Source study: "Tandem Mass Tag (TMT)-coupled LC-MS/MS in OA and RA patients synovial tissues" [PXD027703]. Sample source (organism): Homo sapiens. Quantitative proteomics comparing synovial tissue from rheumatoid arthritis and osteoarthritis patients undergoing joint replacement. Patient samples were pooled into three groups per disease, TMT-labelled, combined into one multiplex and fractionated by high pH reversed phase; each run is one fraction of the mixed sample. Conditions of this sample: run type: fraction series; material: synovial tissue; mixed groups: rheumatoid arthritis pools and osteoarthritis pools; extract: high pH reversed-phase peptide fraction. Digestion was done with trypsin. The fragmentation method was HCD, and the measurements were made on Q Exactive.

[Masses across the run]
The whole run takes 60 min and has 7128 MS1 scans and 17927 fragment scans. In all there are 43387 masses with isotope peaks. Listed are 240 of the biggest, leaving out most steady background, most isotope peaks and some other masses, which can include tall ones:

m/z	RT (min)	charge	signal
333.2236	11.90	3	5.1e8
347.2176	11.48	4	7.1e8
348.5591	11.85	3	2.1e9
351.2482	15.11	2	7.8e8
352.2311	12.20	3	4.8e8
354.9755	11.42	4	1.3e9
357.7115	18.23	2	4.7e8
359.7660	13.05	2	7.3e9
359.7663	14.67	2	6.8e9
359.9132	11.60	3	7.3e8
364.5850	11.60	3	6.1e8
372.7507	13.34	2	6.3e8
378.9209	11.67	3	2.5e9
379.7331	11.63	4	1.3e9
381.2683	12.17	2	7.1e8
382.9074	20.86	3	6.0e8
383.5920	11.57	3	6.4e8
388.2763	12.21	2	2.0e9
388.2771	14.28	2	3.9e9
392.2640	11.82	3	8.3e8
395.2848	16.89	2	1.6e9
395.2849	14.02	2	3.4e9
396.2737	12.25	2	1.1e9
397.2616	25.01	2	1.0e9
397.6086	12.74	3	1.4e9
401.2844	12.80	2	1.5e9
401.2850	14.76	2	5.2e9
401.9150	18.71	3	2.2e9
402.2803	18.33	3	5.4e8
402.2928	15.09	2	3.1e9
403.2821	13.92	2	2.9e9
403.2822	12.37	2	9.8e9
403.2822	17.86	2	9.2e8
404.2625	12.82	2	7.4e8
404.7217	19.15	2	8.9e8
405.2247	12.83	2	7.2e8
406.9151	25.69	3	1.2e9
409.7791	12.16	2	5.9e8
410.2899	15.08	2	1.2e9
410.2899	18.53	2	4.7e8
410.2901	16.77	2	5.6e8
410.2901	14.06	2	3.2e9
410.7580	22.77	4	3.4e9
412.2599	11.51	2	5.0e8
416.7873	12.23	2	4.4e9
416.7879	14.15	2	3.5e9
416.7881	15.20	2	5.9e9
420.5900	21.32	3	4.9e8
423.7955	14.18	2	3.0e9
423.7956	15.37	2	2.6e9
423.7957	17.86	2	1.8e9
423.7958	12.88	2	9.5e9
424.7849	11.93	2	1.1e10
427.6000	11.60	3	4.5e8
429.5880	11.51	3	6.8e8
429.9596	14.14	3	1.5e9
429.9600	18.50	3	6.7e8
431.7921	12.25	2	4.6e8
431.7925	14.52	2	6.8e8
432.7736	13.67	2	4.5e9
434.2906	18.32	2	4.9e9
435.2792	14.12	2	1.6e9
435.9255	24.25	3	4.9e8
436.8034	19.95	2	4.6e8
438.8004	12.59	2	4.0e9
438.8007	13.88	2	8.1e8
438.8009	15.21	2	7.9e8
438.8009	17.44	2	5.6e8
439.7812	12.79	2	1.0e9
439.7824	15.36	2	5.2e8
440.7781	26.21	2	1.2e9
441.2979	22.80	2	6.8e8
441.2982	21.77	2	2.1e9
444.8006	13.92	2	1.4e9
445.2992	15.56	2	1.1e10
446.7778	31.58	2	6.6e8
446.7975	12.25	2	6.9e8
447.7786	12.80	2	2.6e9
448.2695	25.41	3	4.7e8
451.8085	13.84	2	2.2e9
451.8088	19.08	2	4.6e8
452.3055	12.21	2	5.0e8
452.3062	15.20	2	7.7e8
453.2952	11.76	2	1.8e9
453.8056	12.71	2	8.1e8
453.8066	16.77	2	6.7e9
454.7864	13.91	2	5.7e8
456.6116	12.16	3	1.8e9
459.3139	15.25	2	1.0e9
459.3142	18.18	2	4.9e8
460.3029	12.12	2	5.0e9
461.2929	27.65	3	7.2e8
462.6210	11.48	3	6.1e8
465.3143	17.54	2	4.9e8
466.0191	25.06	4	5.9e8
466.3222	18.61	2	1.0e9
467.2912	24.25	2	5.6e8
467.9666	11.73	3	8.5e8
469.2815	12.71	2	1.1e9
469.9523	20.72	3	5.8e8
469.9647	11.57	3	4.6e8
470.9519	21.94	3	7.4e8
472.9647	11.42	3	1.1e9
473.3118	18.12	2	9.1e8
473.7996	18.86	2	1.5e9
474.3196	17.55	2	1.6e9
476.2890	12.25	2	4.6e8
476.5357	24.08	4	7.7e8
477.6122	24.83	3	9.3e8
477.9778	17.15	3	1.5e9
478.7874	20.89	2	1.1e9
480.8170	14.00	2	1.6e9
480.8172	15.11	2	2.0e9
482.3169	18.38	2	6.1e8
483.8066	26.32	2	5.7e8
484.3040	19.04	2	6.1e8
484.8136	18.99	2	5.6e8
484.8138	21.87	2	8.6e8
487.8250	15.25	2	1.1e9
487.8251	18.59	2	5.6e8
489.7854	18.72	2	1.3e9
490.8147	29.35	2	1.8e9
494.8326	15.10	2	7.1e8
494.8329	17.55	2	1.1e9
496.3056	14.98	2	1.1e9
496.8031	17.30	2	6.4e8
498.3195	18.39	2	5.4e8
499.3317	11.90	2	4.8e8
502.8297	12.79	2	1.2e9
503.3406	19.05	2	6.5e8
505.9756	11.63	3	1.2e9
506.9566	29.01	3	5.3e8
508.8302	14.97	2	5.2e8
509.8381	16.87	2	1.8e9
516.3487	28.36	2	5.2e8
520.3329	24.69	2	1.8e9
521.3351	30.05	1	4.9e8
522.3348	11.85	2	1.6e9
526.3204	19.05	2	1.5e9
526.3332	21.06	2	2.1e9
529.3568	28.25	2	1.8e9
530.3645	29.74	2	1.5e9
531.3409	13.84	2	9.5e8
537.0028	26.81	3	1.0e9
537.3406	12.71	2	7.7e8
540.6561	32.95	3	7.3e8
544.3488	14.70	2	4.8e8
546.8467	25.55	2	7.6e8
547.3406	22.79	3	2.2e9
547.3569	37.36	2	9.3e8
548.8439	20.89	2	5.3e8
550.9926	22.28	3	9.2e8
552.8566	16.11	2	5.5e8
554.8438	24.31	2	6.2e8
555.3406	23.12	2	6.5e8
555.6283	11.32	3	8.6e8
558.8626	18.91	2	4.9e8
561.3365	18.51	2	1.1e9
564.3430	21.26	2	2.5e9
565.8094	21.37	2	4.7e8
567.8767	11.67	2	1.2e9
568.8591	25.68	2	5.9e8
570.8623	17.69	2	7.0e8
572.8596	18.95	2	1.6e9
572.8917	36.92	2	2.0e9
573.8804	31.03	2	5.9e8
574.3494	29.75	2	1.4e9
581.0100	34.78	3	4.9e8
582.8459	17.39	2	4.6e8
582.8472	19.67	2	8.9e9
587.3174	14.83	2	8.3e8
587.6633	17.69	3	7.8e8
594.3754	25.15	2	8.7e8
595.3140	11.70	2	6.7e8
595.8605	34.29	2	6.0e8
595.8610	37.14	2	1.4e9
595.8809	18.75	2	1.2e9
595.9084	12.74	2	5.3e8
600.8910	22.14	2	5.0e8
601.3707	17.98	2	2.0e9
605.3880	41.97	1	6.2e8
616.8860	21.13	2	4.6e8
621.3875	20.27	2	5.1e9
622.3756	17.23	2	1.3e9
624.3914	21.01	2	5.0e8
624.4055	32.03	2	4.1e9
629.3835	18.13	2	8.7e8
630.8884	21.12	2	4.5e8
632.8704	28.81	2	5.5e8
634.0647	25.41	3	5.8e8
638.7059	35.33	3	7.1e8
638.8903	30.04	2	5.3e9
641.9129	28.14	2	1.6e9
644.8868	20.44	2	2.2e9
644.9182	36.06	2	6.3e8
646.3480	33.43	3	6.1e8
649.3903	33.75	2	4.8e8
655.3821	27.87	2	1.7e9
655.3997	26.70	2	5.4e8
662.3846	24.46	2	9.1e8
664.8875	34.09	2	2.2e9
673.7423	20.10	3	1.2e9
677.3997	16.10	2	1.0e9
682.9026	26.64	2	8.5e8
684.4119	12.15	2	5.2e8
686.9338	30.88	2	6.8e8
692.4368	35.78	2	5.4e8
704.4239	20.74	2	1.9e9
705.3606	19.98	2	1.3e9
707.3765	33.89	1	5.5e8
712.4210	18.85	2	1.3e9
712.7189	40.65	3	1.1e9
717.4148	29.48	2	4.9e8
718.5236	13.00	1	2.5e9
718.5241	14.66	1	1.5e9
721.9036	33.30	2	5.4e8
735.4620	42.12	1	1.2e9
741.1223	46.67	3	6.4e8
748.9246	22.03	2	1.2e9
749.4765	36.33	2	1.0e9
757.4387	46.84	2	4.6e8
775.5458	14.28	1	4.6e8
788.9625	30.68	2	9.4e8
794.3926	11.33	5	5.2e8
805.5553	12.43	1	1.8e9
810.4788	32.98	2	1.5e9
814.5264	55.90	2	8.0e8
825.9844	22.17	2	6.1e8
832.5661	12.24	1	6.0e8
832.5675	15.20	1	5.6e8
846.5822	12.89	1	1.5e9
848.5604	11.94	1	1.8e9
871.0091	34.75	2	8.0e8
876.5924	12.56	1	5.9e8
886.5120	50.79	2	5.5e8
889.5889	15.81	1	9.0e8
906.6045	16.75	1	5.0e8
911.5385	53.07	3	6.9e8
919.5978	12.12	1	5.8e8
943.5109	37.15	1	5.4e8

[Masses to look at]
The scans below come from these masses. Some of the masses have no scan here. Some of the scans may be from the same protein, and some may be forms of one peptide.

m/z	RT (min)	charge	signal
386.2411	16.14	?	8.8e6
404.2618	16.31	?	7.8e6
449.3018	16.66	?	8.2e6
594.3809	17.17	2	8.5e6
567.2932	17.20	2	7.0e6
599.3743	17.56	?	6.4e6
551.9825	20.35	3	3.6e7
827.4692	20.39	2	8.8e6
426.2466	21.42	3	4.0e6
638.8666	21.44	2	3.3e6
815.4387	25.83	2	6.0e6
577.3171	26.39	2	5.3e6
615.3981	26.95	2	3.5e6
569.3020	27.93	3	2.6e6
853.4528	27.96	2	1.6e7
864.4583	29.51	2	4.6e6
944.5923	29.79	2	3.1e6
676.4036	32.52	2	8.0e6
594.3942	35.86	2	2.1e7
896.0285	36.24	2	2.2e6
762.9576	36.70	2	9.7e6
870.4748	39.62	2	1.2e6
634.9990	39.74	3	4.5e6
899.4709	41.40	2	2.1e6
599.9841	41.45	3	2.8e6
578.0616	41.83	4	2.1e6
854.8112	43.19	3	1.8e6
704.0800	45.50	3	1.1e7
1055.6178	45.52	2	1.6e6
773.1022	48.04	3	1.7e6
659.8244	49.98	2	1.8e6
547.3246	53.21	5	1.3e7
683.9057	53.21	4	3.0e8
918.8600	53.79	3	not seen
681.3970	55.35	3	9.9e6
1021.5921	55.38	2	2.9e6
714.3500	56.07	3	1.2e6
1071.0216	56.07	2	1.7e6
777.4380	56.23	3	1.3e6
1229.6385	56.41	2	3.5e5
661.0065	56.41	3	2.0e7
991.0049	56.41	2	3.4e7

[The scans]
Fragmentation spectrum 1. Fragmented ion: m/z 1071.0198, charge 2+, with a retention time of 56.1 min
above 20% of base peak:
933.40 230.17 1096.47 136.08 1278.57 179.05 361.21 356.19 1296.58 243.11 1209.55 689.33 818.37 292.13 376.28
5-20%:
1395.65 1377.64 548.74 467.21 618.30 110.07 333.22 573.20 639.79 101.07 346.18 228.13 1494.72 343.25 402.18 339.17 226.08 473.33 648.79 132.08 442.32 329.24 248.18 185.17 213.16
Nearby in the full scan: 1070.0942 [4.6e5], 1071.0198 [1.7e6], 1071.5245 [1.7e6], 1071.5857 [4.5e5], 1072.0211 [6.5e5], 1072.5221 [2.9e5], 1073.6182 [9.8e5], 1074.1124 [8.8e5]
Candidate peptides:
  (+229.16)-MPC(+57.02)AEDYLSVVLNQLC(+57.02), 0.99
Source protein: Albumin (ALB, P02768)
Peak assignments: 179.05 is y1 | 292.13 is y2 | 361.21 is b1 | 618.30 is b3 | 689.33 is b4 | 818.37 is b5 | 933.40 is b6 | 1096.47 is b7 | 1209.55 is b8 | 1296.58 is b9 | 1395.65 is b10 | 1494.72 is b11 | 402.18 is y3-H2O | 1278.57 is b9-H2O | 1377.64 is b10-H2O | 333.22 is a1 | 185.17 is internal VL-CO | 213.16 is internal VL | 228.13 is internal LN | 243.11 is internal NQ | 356.19 is internal LNQ | 573.20 is internal PC(+57.02)AED | 101.07 is imm. Q | 136.08 is imm. Y | 230.17 is tag ion

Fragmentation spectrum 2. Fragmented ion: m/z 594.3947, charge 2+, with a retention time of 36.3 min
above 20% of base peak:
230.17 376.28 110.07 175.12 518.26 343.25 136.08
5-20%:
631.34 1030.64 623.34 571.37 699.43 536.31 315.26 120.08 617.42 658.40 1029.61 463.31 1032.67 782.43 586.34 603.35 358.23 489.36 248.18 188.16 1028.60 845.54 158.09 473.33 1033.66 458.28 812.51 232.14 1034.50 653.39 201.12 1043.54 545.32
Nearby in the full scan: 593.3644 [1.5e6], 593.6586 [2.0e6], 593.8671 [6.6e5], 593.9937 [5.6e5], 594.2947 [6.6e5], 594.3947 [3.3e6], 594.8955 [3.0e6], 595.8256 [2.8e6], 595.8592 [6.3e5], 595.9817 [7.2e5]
Candidate peptides:
  (+229.16)-LLDGALK(+229.16), 0.95
Source protein: CLIP-associating protein 2 (CLASP2, O75122)
Peak assignments: 376.28 is y1 | 489.36 is y2 | 617.42 is y4 | 845.54 is y6 | 343.25 is b1 | 571.37 is b3 | 699.43 is b5 | 812.51 is b6 | 315.26 is a1 | 230.17 is tag ion

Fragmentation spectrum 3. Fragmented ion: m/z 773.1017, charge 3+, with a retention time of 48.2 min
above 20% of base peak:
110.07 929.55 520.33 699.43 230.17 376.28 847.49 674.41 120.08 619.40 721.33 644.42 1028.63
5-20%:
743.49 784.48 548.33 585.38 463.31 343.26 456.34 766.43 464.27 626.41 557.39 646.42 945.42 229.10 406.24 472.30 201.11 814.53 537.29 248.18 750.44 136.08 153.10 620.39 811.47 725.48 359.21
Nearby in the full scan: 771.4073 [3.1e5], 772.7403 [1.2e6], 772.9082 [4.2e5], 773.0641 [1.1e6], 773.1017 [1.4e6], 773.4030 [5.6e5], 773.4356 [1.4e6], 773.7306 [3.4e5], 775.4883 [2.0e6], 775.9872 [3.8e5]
Candidate peptides:
  (+229.16)-LITSVADVVNNDPMVGSK(+229.16), 0.99
Source protein: Glycogen phosphorylase, liver form (PYGL, P06737)
Peak assignments: 376.28 is y1 | 463.31 is y2 | 520.33 is y3 | 619.40 is y4 | 750.44 is y5 | 847.49 is y6 | 343.26 is b1 | 456.34 is b2 | 557.39 is b3 | 644.42 is b4 | 743.49 is b5 | 814.53 is b6 | 929.55 is b7 | 1028.63 is b8 | 626.41 is b4-H2O | 725.48 is b5-H2O | 201.11 is internal PM-CO | 229.10 is internal PM | 230.17 is tag ion

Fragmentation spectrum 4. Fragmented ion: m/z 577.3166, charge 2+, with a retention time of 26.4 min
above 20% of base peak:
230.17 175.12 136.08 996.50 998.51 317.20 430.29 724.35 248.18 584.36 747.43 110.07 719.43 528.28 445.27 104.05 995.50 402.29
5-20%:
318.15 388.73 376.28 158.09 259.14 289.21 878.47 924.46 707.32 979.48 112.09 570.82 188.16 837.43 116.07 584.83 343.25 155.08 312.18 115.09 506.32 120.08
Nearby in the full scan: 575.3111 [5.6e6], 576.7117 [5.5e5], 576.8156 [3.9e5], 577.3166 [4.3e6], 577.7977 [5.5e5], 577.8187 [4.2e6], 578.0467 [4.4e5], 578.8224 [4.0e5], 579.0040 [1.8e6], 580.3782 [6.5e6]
Candidate peptides:
  (+229.16)-SLPGYMTR, 0.99
Source protein: Isocitrate dehydrogenase [NAD] subunit beta, mitochondrial (IDH3B, O43837)
Peak assignments: 175.12 is y1 | 724.35 is y6 | 837.43 is y7 | 317.20 is b1 | 430.29 is b2 | 584.36 is b4 | 747.43 is b5 | 878.47 is b6 | 158.09 is y1-NH3 | 259.14 is y2-NH3 | 707.32 is y6-NH3 | 289.21 is a1 | 402.29 is a2 | 719.43 is a5 | 155.08 is internal PG | 318.15 is internal PGY | 104.05 is imm. M | 112.09 is imm. R-NH3 | 136.08 is imm. Y | 230.17 is tag ion

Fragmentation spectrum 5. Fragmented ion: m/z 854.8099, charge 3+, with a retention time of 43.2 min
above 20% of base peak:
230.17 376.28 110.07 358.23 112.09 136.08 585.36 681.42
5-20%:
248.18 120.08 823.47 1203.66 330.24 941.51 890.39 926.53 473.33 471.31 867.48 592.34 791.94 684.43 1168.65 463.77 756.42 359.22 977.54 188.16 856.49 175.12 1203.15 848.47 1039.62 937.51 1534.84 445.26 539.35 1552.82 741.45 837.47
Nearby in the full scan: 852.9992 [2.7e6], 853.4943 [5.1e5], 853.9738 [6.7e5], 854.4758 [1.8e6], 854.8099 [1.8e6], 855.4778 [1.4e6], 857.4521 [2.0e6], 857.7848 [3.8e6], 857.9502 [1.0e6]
Candidate peptides:
  (+229.16)-ELYERPPHLFAIADAAYK(+229.16), 0.90
Source protein: Unconventional myosin-Id (MYO1D, O94832)
Peak assignments: 376.28 is y1 | 681.42 is y4 | 867.48 is y6 | 359.22 is b1 | 756.42 is b10++ | 791.94 is b11++ | 848.47 is b12++ | 941.51 is b14++ | 445.26 is internal PPHL | 110.07 is imm. H | 112.09 is imm. R-NH3 | 120.08 is imm. F | 136.08 is imm. Y | 230.17 is tag ion

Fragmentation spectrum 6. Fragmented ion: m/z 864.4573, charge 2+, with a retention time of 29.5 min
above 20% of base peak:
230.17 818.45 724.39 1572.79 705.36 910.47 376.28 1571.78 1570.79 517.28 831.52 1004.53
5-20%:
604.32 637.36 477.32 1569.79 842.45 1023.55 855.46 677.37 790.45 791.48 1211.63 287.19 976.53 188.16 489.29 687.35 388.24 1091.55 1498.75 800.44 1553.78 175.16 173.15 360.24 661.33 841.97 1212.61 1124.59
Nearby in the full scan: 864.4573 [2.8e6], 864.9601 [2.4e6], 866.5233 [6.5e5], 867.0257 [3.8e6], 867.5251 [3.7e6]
Candidate peptides:
  (+229.16)-GTESTLWSC(+57.02)TK(+229.16), 0.99
Source protein: Macrophage receptor MARCO (MARCO, Q9UEW3)
Peak assignments: 376.28 is y1 | 477.32 is y2 | 637.36 is y3 | 724.39 is y4 | 910.47 is y5 | 1023.55 is y6 | 1124.59 is y7 | 1211.63 is y8 | 287.19 is b1 | 388.24 is b2 | 517.28 is b3 | 604.32 is b4 | 705.36 is b5 | 818.45 is b6 | 1004.53 is b7 | 1091.55 is b8 | 687.35 is b5-H2O | 800.44 is b6-H2O | 360.24 is a2 | 489.29 is a3 | 677.37 is a5 | 790.45 is a6 | 976.53 is a7 | 855.46 is parent-H2O++ | 230.17 is tag ion

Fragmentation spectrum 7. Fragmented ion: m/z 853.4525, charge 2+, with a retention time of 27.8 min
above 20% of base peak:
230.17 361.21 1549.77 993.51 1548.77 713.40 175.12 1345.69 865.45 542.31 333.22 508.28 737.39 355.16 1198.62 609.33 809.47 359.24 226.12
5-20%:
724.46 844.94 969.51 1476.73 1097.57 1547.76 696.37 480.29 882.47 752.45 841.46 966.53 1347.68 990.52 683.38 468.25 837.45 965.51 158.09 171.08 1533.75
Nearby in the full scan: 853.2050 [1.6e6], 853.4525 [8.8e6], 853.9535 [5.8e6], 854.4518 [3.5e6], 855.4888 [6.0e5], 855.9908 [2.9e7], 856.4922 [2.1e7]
Candidate peptides:
  (+229.16)-MFTQQQPQELAR, 0.99
Source protein: BTB/POZ domain-containing protein KCTD12 (KCTD12, Q96CX2)
Peak assignments: 175.12 is y1 | 359.24 is y3 | 713.40 is y6 | 841.46 is y7 | 969.51 is y8 | 1097.57 is y9 | 1198.62 is y10 | 1345.69 is y11 | 361.21 is b1 | 508.28 is b2 | 609.33 is b3 | 737.39 is b4 | 865.45 is b5 | 993.51 is b6 | 158.09 is y1-NH3 | 696.37 is y6-NH3 | 333.22 is a1 | 480.29 is a2 | 837.45 is a5 | 965.51 is a6 | 844.94 is parent-NH3++ | 226.12 is internal QP | 355.16 is internal PQE | 468.25 is internal PQEL | 230.17 is tag ion

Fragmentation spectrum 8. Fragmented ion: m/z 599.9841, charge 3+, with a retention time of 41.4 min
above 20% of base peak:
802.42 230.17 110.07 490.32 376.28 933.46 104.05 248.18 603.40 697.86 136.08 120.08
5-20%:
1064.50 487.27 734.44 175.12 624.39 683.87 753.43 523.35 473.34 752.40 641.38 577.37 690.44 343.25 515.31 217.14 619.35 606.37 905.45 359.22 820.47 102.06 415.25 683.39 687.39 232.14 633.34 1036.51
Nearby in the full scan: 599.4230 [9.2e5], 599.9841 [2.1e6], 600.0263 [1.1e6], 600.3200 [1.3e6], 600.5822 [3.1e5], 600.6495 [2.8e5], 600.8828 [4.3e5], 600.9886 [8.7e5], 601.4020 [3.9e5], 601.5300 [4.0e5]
Candidate peptides:
  (+229.16)-EQLSDMMMINK(+229.16), 0.99
Source protein: Ras GTPase-activating-like protein IQGAP1 (IQGAP1, P46940)
Peak assignments: 376.28 is y1 | 490.32 is y2 | 603.40 is y3 | 734.44 is y4 | 359.22 is b1 | 487.27 is b2 | 687.39 is b4 | 802.42 is b5 | 933.46 is b6 | 1064.50 is b7 | 1036.51 is a7 | 102.06 is imm. E | 104.05 is imm. M | 230.17 is tag ion

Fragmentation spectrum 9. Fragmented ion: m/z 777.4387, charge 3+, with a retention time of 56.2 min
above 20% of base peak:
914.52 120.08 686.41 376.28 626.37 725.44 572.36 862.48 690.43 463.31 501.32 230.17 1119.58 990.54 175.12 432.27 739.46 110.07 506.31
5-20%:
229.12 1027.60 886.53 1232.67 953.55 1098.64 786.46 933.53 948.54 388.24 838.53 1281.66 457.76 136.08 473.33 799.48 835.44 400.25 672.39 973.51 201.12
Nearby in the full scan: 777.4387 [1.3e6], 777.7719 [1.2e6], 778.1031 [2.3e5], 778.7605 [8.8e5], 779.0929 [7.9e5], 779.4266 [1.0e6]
Candidate peptides:
  (+229.16)-SALANIDLALEQGDALALFR, 0.99
Source protein: Ras GTPase-activating-like protein IQGAP1 (IQGAP1, P46940)
Peak assignments: 175.12 is y1 | 506.31 is y4 | 690.43 is y6 | 862.48 is y8 | 990.54 is y9 | 1119.58 is y10 | 1232.67 is y11 | 388.24 is b2 | 501.32 is b3 | 572.36 is b4 | 686.41 is b5 | 914.52 is b7 | 1027.60 is b8 | 1098.64 is b9 | 973.51 is y9-NH3 | 473.33 is a3 | 886.53 is a7 | 201.12 is internal ID-CO | 229.12 is internal ID | 120.08 is imm. F | 230.17 is tag ion

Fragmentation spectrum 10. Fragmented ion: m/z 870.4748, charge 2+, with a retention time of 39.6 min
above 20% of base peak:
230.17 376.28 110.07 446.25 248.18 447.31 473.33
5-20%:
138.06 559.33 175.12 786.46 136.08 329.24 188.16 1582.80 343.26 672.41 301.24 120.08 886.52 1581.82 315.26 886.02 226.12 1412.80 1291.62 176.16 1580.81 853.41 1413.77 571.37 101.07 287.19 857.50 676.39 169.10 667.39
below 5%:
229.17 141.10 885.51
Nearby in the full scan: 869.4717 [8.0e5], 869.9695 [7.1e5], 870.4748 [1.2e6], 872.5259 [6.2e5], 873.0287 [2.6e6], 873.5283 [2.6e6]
Candidate peptides:
  (+229.16)-TDLLNVC(+57.02)MDAK(+229.16) at M+2, 0.99
Source protein: Folate receptor beta (FOLR2, P14207)
Peak assignments: 376.28 is y1 | 447.31 is y2 | 853.41 is y5 | 446.25 is b2 | 559.33 is b3 | 672.41 is b4 | 786.46 is b5 | 885.51 is b6 | 1291.62 is b9 | 230.17 is tag ion | 886.52 is b6 13C

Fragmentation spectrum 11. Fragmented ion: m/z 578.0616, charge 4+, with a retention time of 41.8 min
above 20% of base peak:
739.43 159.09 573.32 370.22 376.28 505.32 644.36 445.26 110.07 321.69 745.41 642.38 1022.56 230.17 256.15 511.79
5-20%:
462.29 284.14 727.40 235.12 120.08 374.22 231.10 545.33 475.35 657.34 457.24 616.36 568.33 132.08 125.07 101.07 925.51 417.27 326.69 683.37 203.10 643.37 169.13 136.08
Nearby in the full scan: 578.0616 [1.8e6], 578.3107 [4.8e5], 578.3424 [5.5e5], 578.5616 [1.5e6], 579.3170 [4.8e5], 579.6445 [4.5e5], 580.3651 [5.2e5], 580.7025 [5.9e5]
Candidate peptides: unassigned

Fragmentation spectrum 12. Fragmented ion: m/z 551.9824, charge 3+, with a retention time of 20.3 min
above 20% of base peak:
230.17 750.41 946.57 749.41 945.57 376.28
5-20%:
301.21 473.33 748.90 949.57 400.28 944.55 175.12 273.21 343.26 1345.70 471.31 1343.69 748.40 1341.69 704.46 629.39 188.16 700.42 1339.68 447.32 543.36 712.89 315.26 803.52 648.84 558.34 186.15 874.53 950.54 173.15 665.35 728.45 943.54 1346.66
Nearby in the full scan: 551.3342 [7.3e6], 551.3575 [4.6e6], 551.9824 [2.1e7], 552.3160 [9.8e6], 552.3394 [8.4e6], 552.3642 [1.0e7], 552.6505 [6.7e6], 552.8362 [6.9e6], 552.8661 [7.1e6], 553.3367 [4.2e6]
Candidate peptides:
  (+229.16)-IK(+229.16)EC(+57.02)C(+57.02)EK(+229.16), 0.45
  (+229.16)-LK(+229.16)EC(+57.02)C(+57.02)EK(+229.16), 0.45
Source protein: Albumin (ALB, P02768) (or a close relative)
Peak assignments (first sequence): 376.28 is y1 | 665.35 is y3 | 343.26 is b1 | 315.26 is a1 | 230.17 is tag ion

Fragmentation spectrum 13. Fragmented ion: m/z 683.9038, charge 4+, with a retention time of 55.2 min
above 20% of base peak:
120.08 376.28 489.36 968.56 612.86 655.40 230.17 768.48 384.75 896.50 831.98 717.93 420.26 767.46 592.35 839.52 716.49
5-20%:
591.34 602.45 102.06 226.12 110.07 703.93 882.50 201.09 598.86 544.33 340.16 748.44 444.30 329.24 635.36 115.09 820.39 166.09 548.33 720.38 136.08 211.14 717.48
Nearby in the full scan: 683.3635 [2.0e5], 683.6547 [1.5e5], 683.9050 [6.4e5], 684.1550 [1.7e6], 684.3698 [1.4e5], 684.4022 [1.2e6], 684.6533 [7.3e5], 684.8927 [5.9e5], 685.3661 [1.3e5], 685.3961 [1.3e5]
Candidate peptides:
  (+229.16)-VFDEFK(+229.16)PLVEEPQNLIK(+229.16), 0.99
Source protein: Albumin (ALB, P02768)
Peak assignments: 376.28 is y1 | 489.36 is y2 | 602.45 is y3 | 716.49 is y4 | 329.24 is b1 | 591.34 is b3 | 720.38 is b4 | 612.86 is b6++ | 717.93 is b8++ | 767.46 is b9++ | 831.98 is b10++ | 896.50 is b11++ | 211.14 is internal PL | 226.12 is internal PQ | 340.16 is internal PQN | 102.06 is imm. E | 120.08 is imm. F | 230.17 is tag ion

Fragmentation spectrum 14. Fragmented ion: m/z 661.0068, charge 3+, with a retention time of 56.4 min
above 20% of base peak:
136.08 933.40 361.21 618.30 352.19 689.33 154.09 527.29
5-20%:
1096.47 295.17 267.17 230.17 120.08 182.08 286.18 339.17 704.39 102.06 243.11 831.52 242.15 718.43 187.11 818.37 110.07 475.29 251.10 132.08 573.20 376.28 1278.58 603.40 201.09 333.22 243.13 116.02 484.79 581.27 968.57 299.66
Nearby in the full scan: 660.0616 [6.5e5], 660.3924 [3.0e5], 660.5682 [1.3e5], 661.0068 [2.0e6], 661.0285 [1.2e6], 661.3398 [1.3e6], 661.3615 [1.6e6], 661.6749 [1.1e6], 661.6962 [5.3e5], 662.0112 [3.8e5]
Compared with scan 1, the neutral mass is about 160.03 Da lighter. Shared peaks include scan 1's b1, b3, b4, b6 and b7.
Candidate peptides:
  (+229.16)-MPC(+57.02)AEDYLSVVLNQL, 0.90
Source protein: Albumin (ALB, P02768)
Peak assignments: 361.21 is b1 | 618.30 is b3 | 689.33 is b4 | 933.40 is b6 | 1096.47 is b7 | 242.15 is y2-H2O | 243.13 is y2-NH3 | 1278.58 is b9-H2O | 333.22 is a1 | 187.11 is internal SV | 201.09 is internal AE | 243.11 is internal NQ | 286.18 is internal SVV | 573.20 is internal PC(+57.02)AED | 102.06 is imm. E | 136.08 is imm. Y | 230.17 is tag ion

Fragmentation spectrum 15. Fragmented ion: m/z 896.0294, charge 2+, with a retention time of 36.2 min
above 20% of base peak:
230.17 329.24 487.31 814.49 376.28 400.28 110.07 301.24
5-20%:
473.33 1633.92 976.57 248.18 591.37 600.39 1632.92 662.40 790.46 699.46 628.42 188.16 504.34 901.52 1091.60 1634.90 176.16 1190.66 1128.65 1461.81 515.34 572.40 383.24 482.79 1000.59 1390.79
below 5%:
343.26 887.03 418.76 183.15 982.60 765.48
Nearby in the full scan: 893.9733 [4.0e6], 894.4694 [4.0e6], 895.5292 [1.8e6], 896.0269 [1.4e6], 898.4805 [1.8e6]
Candidate peptides:
  (+229.16)-VASIVDSVQASQK(+229.16) at M+1, 0.99
Source protein: Caveolae-associated protein 4 (CAVIN4, Q5BKX8)
Peak assignments: 376.28 is y1 | 504.34 is y2 | 591.37 is y3 | 662.40 is y4 | 790.46 is y5 | 976.57 is y7 | 1091.60 is y8 | 1190.66 is y9 | 1390.79 is y11 | 1461.81 is y12 | 329.24 is b1 | 400.28 is b2 | 487.31 is b3 | 600.39 is b4 | 699.46 is b5 | 814.49 is b6 | 901.52 is b7 | 1000.59 is b8 | 1128.65 is b9 | 301.24 is a1 | 572.40 is a4 | 230.17 is tag ion

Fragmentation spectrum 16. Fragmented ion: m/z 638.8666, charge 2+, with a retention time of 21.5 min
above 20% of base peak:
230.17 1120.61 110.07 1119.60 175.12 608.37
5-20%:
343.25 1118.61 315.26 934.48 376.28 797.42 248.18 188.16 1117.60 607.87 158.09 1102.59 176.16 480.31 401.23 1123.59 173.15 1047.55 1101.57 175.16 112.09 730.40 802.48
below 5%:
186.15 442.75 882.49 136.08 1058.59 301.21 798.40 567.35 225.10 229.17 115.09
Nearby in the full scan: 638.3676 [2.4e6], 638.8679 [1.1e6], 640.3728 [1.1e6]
Candidate peptides:
  (+229.16)-LHSYATSIR, 0.99
Source protein: Isocitrate dehydrogenase [NAD] subunit gamma, mitochondrial (IDH3G, P51553)
Peak assignments: 175.12 is y1 | 797.42 is y7 | 934.48 is y8 | 343.25 is b1 | 480.31 is b2 | 567.35 is b3 | 730.40 is b4 | 401.23 is b5++ | 158.09 is y1-NH3 | 442.75 is b6-H2O++ | 315.26 is a1 | 110.07 is imm. H | 112.09 is imm. R-NH3 | 136.08 is imm. Y | 230.17 is tag ion

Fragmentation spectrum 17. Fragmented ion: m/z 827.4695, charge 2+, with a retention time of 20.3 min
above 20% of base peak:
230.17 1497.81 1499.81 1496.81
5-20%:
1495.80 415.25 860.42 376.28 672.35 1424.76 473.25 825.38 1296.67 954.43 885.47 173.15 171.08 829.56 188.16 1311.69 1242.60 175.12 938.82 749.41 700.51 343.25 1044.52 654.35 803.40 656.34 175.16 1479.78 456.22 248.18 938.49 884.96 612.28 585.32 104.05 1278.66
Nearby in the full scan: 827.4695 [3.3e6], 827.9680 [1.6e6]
Candidate peptides:
  (+229.16)-IK(+229.16)EC(+57.02)C(+57.02)EK(+229.16), 0.45
  (+229.16)-LK(+229.16)EC(+57.02)C(+57.02)EK(+229.16), 0.45
Source protein: Albumin (ALB, P02768) (or a close relative)
Peak assignments (first sequence): 376.28 is y1 | 825.38 is y4 | 954.43 is y5 | 1311.69 is y6 | 656.34 is y6++ | 343.25 is b1 | 700.51 is b2 | 829.56 is b3 | 1278.66 is b6 | 230.17 is tag ion

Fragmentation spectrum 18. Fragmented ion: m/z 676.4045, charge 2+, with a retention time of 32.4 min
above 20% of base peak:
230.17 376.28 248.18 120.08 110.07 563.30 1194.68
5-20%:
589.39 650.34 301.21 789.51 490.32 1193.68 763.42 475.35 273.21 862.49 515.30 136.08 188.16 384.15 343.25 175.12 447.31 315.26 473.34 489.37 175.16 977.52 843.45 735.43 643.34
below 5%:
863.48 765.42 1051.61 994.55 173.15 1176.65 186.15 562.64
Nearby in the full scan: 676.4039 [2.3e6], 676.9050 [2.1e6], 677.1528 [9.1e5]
Candidate peptides:
  (+229.16)-AFDSIVNK(+229.16), 0.99
Source protein: Dedicator of cytokinesis protein 8 (DOCK8, Q8NF50)
Peak assignments: 376.28 is y1 | 490.32 is y2 | 589.39 is y3 | 789.51 is y5 | 1051.61 is y7 | 301.21 is b1 | 563.30 is b3 | 650.34 is b4 | 763.42 is b5 | 862.49 is b6 | 273.21 is a1 | 735.43 is a5 | 120.08 is imm. F | 230.17 is tag ion

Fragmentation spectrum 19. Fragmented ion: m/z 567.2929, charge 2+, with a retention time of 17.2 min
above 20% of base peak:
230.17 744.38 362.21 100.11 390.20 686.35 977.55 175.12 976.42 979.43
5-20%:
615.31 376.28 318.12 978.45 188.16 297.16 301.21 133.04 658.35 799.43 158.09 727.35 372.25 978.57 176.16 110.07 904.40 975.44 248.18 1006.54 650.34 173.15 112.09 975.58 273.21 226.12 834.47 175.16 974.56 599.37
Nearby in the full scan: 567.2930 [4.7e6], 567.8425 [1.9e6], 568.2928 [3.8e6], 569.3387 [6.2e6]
Candidate peptides:
  (+229.16)-C(+57.02)PAGALC(+57.02)R, 0.99
Source protein: Folate receptor beta (FOLR2, P14207)
Peak assignments: 175.12 is y1 | 744.38 is y7 | 390.20 is b1 | 615.31 is b4 | 686.35 is b5 | 799.43 is b6 | 158.09 is y1-NH3 | 318.12 is y2-NH3 | 727.35 is y7-NH3 | 362.21 is a1 | 226.12 is internal PAG | 297.16 is internal PAGA | 112.09 is imm. R-NH3 | 133.04 is imm. C(cam) | 230.17 is tag ion

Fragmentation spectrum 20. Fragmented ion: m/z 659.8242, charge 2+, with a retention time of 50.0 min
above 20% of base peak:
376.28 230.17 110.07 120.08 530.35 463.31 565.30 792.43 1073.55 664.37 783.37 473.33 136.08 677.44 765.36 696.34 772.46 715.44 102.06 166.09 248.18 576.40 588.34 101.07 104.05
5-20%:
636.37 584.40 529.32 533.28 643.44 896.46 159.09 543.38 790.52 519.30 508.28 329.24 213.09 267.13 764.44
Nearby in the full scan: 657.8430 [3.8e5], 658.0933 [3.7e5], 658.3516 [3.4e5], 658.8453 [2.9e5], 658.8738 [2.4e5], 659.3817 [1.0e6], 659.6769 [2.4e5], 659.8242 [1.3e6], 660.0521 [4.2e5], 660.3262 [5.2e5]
Candidate peptides:
  (+229.16)-FMGVQMETF, 0.99
Source protein: Ras GTPase-activating-like protein IQGAP1 (IQGAP1, P46940)
Peak assignments: 166.09 is y1 | 267.13 is y2 | 508.28 is b2 | 565.30 is b3 | 664.37 is b4 | 792.43 is b5 | 636.37 is a4 | 764.44 is a5 | 101.07 is imm. Q | 102.06 is imm. E | 104.05 is imm. M | 120.08 is imm. F | 230.17 is tag ion

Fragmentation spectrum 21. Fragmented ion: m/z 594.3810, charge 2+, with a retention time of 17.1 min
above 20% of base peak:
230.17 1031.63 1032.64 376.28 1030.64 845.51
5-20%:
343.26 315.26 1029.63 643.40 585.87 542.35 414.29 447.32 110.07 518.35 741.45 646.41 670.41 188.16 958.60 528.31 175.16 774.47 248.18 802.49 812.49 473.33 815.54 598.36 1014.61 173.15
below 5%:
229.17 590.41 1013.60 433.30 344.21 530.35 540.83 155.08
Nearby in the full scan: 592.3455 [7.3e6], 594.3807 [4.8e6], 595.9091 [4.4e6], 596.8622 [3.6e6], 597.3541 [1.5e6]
Candidate peptides:
  (+229.16)-IAQQAAK(+229.16), 0.50
  (+229.16)-LAQQAAK(+229.16), 0.50
Source protein: DNA repair protein RAD50 (RAD50, Q92878) (or a close relative)
Peak assignments (first sequence): 376.28 is y1 | 447.32 is y2 | 518.35 is y3 | 646.41 is y4 | 774.47 is y5 | 845.51 is y6 | 343.26 is b1 | 414.29 is b2 | 542.35 is b3 | 670.41 is b4 | 741.45 is b5 | 812.49 is b6 | 315.26 is a1 | 585.87 is parent-NH3++ | 230.17 is tag ion

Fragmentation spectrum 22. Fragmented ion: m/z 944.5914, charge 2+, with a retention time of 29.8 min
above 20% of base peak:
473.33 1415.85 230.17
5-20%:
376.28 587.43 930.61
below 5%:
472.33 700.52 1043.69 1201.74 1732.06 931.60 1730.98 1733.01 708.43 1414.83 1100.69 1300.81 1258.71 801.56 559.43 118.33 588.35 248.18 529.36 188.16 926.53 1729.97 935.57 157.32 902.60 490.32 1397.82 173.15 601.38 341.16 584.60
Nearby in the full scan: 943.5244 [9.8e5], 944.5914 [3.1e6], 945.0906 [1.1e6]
Candidate peptides:
  (+229.16)-K(+229.16)LTELGTVDPK(+229.16), 0.99
Source protein: Ras GTPase-activating-like protein IQGAP1 (IQGAP1, P46940)
Peak assignments: 376.28 is y1 | 473.33 is y2 | 588.35 is y3 | 587.43 is b1 | 700.52 is b2 | 801.56 is b3 | 930.61 is b4 | 1043.69 is b5 | 1100.69 is b6 | 1201.74 is b7 | 601.38 is b7++ | 1300.81 is b8 | 1415.85 is b9 | 708.43 is b9++ | 1397.82 is b9-H2O | 559.43 is a1 | 902.60 is a4 | 935.57 is parent-H2O++ | 230.17 is tag ion

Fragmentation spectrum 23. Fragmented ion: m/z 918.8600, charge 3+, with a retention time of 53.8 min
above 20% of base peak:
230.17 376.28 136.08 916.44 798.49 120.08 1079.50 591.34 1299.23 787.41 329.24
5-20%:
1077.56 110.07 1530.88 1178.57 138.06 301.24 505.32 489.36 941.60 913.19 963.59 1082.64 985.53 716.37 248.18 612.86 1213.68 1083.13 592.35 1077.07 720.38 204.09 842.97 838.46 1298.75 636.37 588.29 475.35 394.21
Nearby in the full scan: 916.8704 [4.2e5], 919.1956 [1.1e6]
Candidate peptides: no confident match

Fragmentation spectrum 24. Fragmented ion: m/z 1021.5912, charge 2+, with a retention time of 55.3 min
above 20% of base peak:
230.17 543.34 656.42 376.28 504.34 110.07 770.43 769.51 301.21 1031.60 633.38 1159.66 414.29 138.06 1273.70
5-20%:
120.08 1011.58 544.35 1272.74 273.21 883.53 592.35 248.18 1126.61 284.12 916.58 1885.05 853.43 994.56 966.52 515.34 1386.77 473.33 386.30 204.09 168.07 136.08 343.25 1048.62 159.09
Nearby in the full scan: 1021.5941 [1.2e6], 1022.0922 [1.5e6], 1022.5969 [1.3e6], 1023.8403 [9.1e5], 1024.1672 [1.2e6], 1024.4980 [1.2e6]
Candidate peptides:
  (+229.16)-ALELLFDQLHEGAK(+229.16), 0.99
Source protein: Protein-L-isoaspartate(D-aspartate) O-methyltransferase (PCMT1, P22061)
Peak assignments: 376.28 is y1 | 504.34 is y3 | 633.38 is y4 | 883.53 is y6 | 1011.58 is y7 | 1126.61 is y8 | 1386.77 is y10 | 301.21 is b1 | 414.29 is b2 | 543.34 is b3 | 656.42 is b4 | 769.51 is b5 | 916.58 is b6 | 1031.60 is b7 | 1159.66 is b8 | 1272.74 is b9 | 994.56 is y7-NH3 | 273.21 is a1 | 386.30 is a2 | 515.34 is a3 | 110.07 is imm. H | 120.08 is imm. F | 230.17 is tag ion

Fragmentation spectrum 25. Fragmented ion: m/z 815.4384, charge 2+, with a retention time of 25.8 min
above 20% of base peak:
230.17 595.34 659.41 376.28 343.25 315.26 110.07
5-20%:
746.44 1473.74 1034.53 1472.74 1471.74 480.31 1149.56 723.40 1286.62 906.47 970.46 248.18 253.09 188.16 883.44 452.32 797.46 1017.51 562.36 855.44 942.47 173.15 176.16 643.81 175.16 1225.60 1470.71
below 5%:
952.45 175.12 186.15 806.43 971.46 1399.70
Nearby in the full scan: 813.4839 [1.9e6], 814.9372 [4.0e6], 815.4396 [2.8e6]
Candidate peptides:
  (+229.16)-LHDQC(+57.02)SPWK(+229.16) at M+1, 0.99
Source protein: Folate receptor beta (FOLR2, P14207)
Peak assignments: 376.28 is y1 | 562.36 is y2 | 659.41 is y3 | 746.44 is y4 | 906.47 is y5 | 1034.53 is y6 | 1149.56 is y7 | 1286.62 is y8 | 643.81 is y8++ | 343.25 is b1 | 480.31 is b2 | 595.34 is b3 | 723.40 is b4 | 883.44 is b5 | 970.46 is b6 | 1017.51 is y6-NH3 | 952.45 is b6-H2O | 315.26 is a1 | 452.32 is a2 | 855.44 is a5 | 942.47 is a6 | 806.43 is parent-NH3++ | 253.09 is internal HD | 110.07 is imm. H | 230.17 is tag ion

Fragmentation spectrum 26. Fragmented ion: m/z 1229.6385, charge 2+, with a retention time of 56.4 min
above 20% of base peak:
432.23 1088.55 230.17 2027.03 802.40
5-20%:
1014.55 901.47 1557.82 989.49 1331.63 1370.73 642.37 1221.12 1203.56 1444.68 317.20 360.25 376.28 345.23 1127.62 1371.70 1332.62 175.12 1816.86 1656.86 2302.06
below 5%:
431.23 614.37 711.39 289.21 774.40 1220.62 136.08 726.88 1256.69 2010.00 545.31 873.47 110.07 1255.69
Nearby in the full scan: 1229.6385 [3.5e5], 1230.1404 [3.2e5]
Candidate peptides:
  (+229.16)-SDPLC(+57.02)VLLQDVGGGSWAELGR, 0.99
Source protein: Copine-1 (CPNE1, Q99829)
Peak assignments: 175.12 is y1 | 345.23 is y3 | 545.31 is y5 | 989.49 is y10 | 1088.55 is y11 | 1203.56 is y12 | 1331.63 is y13 | 1557.82 is y15 | 1656.86 is y16 | 2027.03 is y19 | 317.20 is b1 | 432.23 is b2 | 642.37 is b4 | 802.40 is b5 | 901.47 is b6 | 1014.55 is b7 | 1127.62 is b8 | 1255.69 is b9 | 1370.73 is b10 | 2010.00 is y19-NH3 | 289.21 is a1 | 614.37 is a4 | 873.47 is a6 | 1220.62 is parent-H2O++ | 1221.12 is parent-NH3++ | 230.17 is tag ion | 1256.69 is b9 13C

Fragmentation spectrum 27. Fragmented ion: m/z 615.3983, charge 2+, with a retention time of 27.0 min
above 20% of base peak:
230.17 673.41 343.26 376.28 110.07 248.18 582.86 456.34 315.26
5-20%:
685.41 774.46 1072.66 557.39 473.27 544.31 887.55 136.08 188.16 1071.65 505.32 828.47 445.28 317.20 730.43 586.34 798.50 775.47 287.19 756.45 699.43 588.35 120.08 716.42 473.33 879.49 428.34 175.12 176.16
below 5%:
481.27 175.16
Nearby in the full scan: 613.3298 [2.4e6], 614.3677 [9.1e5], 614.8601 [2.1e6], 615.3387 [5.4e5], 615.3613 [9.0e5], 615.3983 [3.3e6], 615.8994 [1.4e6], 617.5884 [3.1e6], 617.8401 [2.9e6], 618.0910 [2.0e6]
Candidate peptides:
  (+229.16)-LITPAEK(+229.16), 0.98
Source protein: BRO1 domain-containing protein BROX (BROX, Q5VW32)
Peak assignments: 376.28 is y1 | 505.32 is y2 | 673.41 is y4 | 774.46 is y5 | 887.55 is y6 | 343.26 is b1 | 456.34 is b2 | 557.39 is b3 | 756.45 is y5-H2O | 315.26 is a1 | 428.34 is a2 | 230.17 is tag ion

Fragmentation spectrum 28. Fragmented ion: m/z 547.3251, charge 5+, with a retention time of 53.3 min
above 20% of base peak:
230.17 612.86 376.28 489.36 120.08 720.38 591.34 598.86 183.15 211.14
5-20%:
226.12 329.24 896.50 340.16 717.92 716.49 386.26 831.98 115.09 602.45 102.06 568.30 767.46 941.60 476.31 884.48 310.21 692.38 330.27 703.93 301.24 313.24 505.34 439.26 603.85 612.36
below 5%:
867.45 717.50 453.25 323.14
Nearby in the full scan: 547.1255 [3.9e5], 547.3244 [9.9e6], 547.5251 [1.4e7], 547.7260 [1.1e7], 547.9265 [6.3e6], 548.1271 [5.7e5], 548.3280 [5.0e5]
The same neutral mass as scan 13, in a different charge state, but 2 min earlier. The peaks in common include scan 13's b8++, b9++, b10++, b11++, y1, y2, y3 and y4.
Candidate peptides:
  (+229.16)-VFDEFK(+229.16)PLVEEPQNLIK(+229.16), 0.99
Source protein: Albumin (ALB, P02768)
Peak assignments: 376.28 is y1 | 489.36 is y2 | 602.45 is y3 | 716.49 is y4 | 941.60 is y6 | 329.24 is b1 | 476.31 is b2 | 591.34 is b3 | 720.38 is b4 | 867.45 is b5 | 612.86 is b6++ | 717.92 is b8++ | 767.46 is b9++ | 831.98 is b10++ | 896.50 is b11++ | 603.85 is b6-H2O++ | 301.24 is a1 | 692.38 is a4 | 183.15 is internal PL-CO | 211.14 is internal PL | 226.12 is internal PQ | 310.21 is internal PLV | 340.16 is internal PQN | 439.26 is internal PLVE | 453.25 is internal PQNL | 505.34 is internal FK(+229.16) | 568.30 is internal PLVEE | 102.06 is imm. E | 120.08 is imm. F | 230.17 is tag ion

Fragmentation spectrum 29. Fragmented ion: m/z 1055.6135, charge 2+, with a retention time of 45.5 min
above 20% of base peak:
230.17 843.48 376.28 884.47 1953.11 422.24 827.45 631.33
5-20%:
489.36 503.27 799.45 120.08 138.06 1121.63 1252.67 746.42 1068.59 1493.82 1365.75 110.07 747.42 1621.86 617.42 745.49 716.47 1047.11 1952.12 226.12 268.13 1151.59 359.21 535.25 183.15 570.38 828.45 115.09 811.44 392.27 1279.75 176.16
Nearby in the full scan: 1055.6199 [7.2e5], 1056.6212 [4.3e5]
Candidate peptides:
  (+229.16)-EK(+229.16)FEEMIQQIK(+229.16), 0.99
Source protein: T-complex protein 1 subunit epsilon (CCT5, P48643)
Peak assignments: 376.28 is y1 | 489.36 is y2 | 617.42 is y3 | 745.49 is y4 | 359.21 is b1 | 716.47 is b2 | 1121.63 is b5 | 1252.67 is b6 | 1365.75 is b7 | 1493.82 is b8 | 747.42 is b8++ | 1621.86 is b9 | 811.44 is b9++ | 1047.11 is parent-NH3++ | 120.08 is imm. F | 230.17 is tag ion

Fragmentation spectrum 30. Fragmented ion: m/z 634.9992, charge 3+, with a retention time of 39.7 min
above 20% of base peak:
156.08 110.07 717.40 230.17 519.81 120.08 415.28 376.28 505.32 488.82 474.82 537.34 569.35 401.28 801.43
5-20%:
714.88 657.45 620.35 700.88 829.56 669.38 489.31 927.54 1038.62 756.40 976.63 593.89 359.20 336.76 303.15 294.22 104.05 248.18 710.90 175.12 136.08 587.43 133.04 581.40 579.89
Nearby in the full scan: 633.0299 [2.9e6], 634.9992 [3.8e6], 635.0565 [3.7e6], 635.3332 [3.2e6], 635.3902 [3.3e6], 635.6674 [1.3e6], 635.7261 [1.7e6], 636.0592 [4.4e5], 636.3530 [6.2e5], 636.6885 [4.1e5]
Candidate peptides:
  (+229.16)-LVRPEVDVMC(+57.02)TAFH, 0.75
  another sequence or form, 0.25
Source protein: Albumin (ALB, P02768), if the peptide is right
Peak assignments: 156.08 is y1 | 303.15 is y2 | 1038.62 is b7 | 519.81 is b7++ | 569.35 is b8++ | 714.88 is b10++ | 581.40 is b3-NH3 | 756.40 is b11-H2O++ | 104.05 is imm. M | 110.07 is imm. H | 120.08 is imm. F | 133.04 is imm. C(cam) | 230.17 is tag ion

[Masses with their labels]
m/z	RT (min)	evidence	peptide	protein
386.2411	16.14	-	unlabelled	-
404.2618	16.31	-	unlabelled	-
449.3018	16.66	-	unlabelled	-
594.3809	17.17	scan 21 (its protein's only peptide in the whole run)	(+229.16)-IAQQAAK(+229.16) (I or L uncertain)	RAD50 (or a close relative) (rests on one peptide)
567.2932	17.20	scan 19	(+229.16)-C(+57.02)PAGALC(+57.02)R	FOLR2
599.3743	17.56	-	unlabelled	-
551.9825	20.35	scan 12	(+229.16)-IK(+229.16)EC(+57.02)C(+57.02)EK(+229.16) (I or L uncertain)	ALB (or a close relative)
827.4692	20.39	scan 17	(+229.16)-IK(+229.16)EC(+57.02)C(+57.02)EK(+229.16) (I or L uncertain)	ALB (or a close relative)
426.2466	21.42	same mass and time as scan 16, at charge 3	(+229.16)-LHSYATSIR	IDH3G
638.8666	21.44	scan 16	(+229.16)-LHSYATSIR	IDH3G
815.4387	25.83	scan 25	(+229.16)-LHDQC(+57.02)SPWK(+229.16) at M+1	FOLR2
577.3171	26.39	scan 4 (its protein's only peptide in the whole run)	(+229.16)-SLPGYMTR	IDH3B (rests on one peptide)
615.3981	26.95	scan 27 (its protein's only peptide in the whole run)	(+229.16)-LITPAEK(+229.16)	BROX (rests on one peptide)
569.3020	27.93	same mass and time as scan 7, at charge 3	(+229.16)-MFTQQQPQELAR	KCTD12
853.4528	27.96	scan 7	(+229.16)-MFTQQQPQELAR	KCTD12
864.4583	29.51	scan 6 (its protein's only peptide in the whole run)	(+229.16)-GTESTLWSC(+57.02)TK(+229.16)	MARCO (rests on one peptide)
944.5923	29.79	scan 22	(+229.16)-K(+229.16)LTELGTVDPK(+229.16)	IQGAP1
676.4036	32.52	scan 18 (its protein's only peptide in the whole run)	(+229.16)-AFDSIVNK(+229.16)	DOCK8 (rests on one peptide)
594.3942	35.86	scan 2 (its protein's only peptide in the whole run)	(+229.16)-LLDGALK(+229.16)	CLASP2 (rests on one peptide)
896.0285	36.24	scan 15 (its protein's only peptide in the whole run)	(+229.16)-VASIVDSVQASQK(+229.16) at M+1	CAVIN4 (rests on one peptide)
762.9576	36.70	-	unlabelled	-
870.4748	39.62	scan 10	(+229.16)-TDLLNVC(+57.02)MDAK(+229.16) at M+2	FOLR2
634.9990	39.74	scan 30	(+229.16)-LVRPEVDVMC(+57.02)TAFH (uncertain)	ALB, if the peptide is right
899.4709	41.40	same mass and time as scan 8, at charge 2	(+229.16)-EQLSDMMMINK(+229.16)	IQGAP1
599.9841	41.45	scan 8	(+229.16)-EQLSDMMMINK(+229.16)	IQGAP1
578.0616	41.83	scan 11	unlabelled	-
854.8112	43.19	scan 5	(+229.16)-ELYERPPHLFAIADAAYK(+229.16)	MYO1D
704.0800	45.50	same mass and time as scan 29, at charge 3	(+229.16)-EK(+229.16)FEEMIQQIK(+229.16)	CCT5
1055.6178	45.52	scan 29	(+229.16)-EK(+229.16)FEEMIQQIK(+229.16)	CCT5
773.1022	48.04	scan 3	(+229.16)-LITSVADVVNNDPMVGSK(+229.16)	PYGL
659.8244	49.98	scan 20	(+229.16)-FMGVQMETF	IQGAP1
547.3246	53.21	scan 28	(+229.16)-VFDEFK(+229.16)PLVEEPQNLIK(+229.16)	ALB
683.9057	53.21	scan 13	(+229.16)-VFDEFK(+229.16)PLVEEPQNLIK(+229.16)	ALB
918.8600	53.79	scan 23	unlabelled	-
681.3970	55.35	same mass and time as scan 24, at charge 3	(+229.16)-ALELLFDQLHEGAK(+229.16)	PCMT1
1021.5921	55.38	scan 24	(+229.16)-ALELLFDQLHEGAK(+229.16)	PCMT1
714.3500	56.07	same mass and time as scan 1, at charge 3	(+229.16)-MPC(+57.02)AEDYLSVVLNQLC(+57.02)	ALB
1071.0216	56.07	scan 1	(+229.16)-MPC(+57.02)AEDYLSVVLNQLC(+57.02)	ALB
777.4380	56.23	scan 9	(+229.16)-SALANIDLALEQGDALALFR	IQGAP1
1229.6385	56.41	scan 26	(+229.16)-SDPLC(+57.02)VLLQDVGGGSWAELGR	CPNE1
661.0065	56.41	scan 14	(+229.16)-MPC(+57.02)AEDYLSVVLNQL	ALB
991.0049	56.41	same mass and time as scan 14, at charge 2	(+229.16)-MPC(+57.02)AEDYLSVVLNQL	ALB

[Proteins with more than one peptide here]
- Scans 1, 12, 13, 14, 17 and 28: 4 peptides of Albumin (ALB, P02768). These scans cover residues 299-305, 397-413 and 470-485 of its 609 residues. 1 of the peptides could also come from a close relative. Scan 30 may belong here too.
- Scans 8, 9, 20 and 22: 4 peptides of Ras GTPase-activating-like protein IQGAP1 (IQGAP1, P46940). These scans cover residues 307-326, 943-953, 1465-1475 and 1607-1615 of its 1657 residues.
- Scans 10, 19 and 25: 3 peptides of Folate receptor beta (FOLR2, P14207). These scans cover residues 25-35, 47-55 and 163-170 of its 255 residues.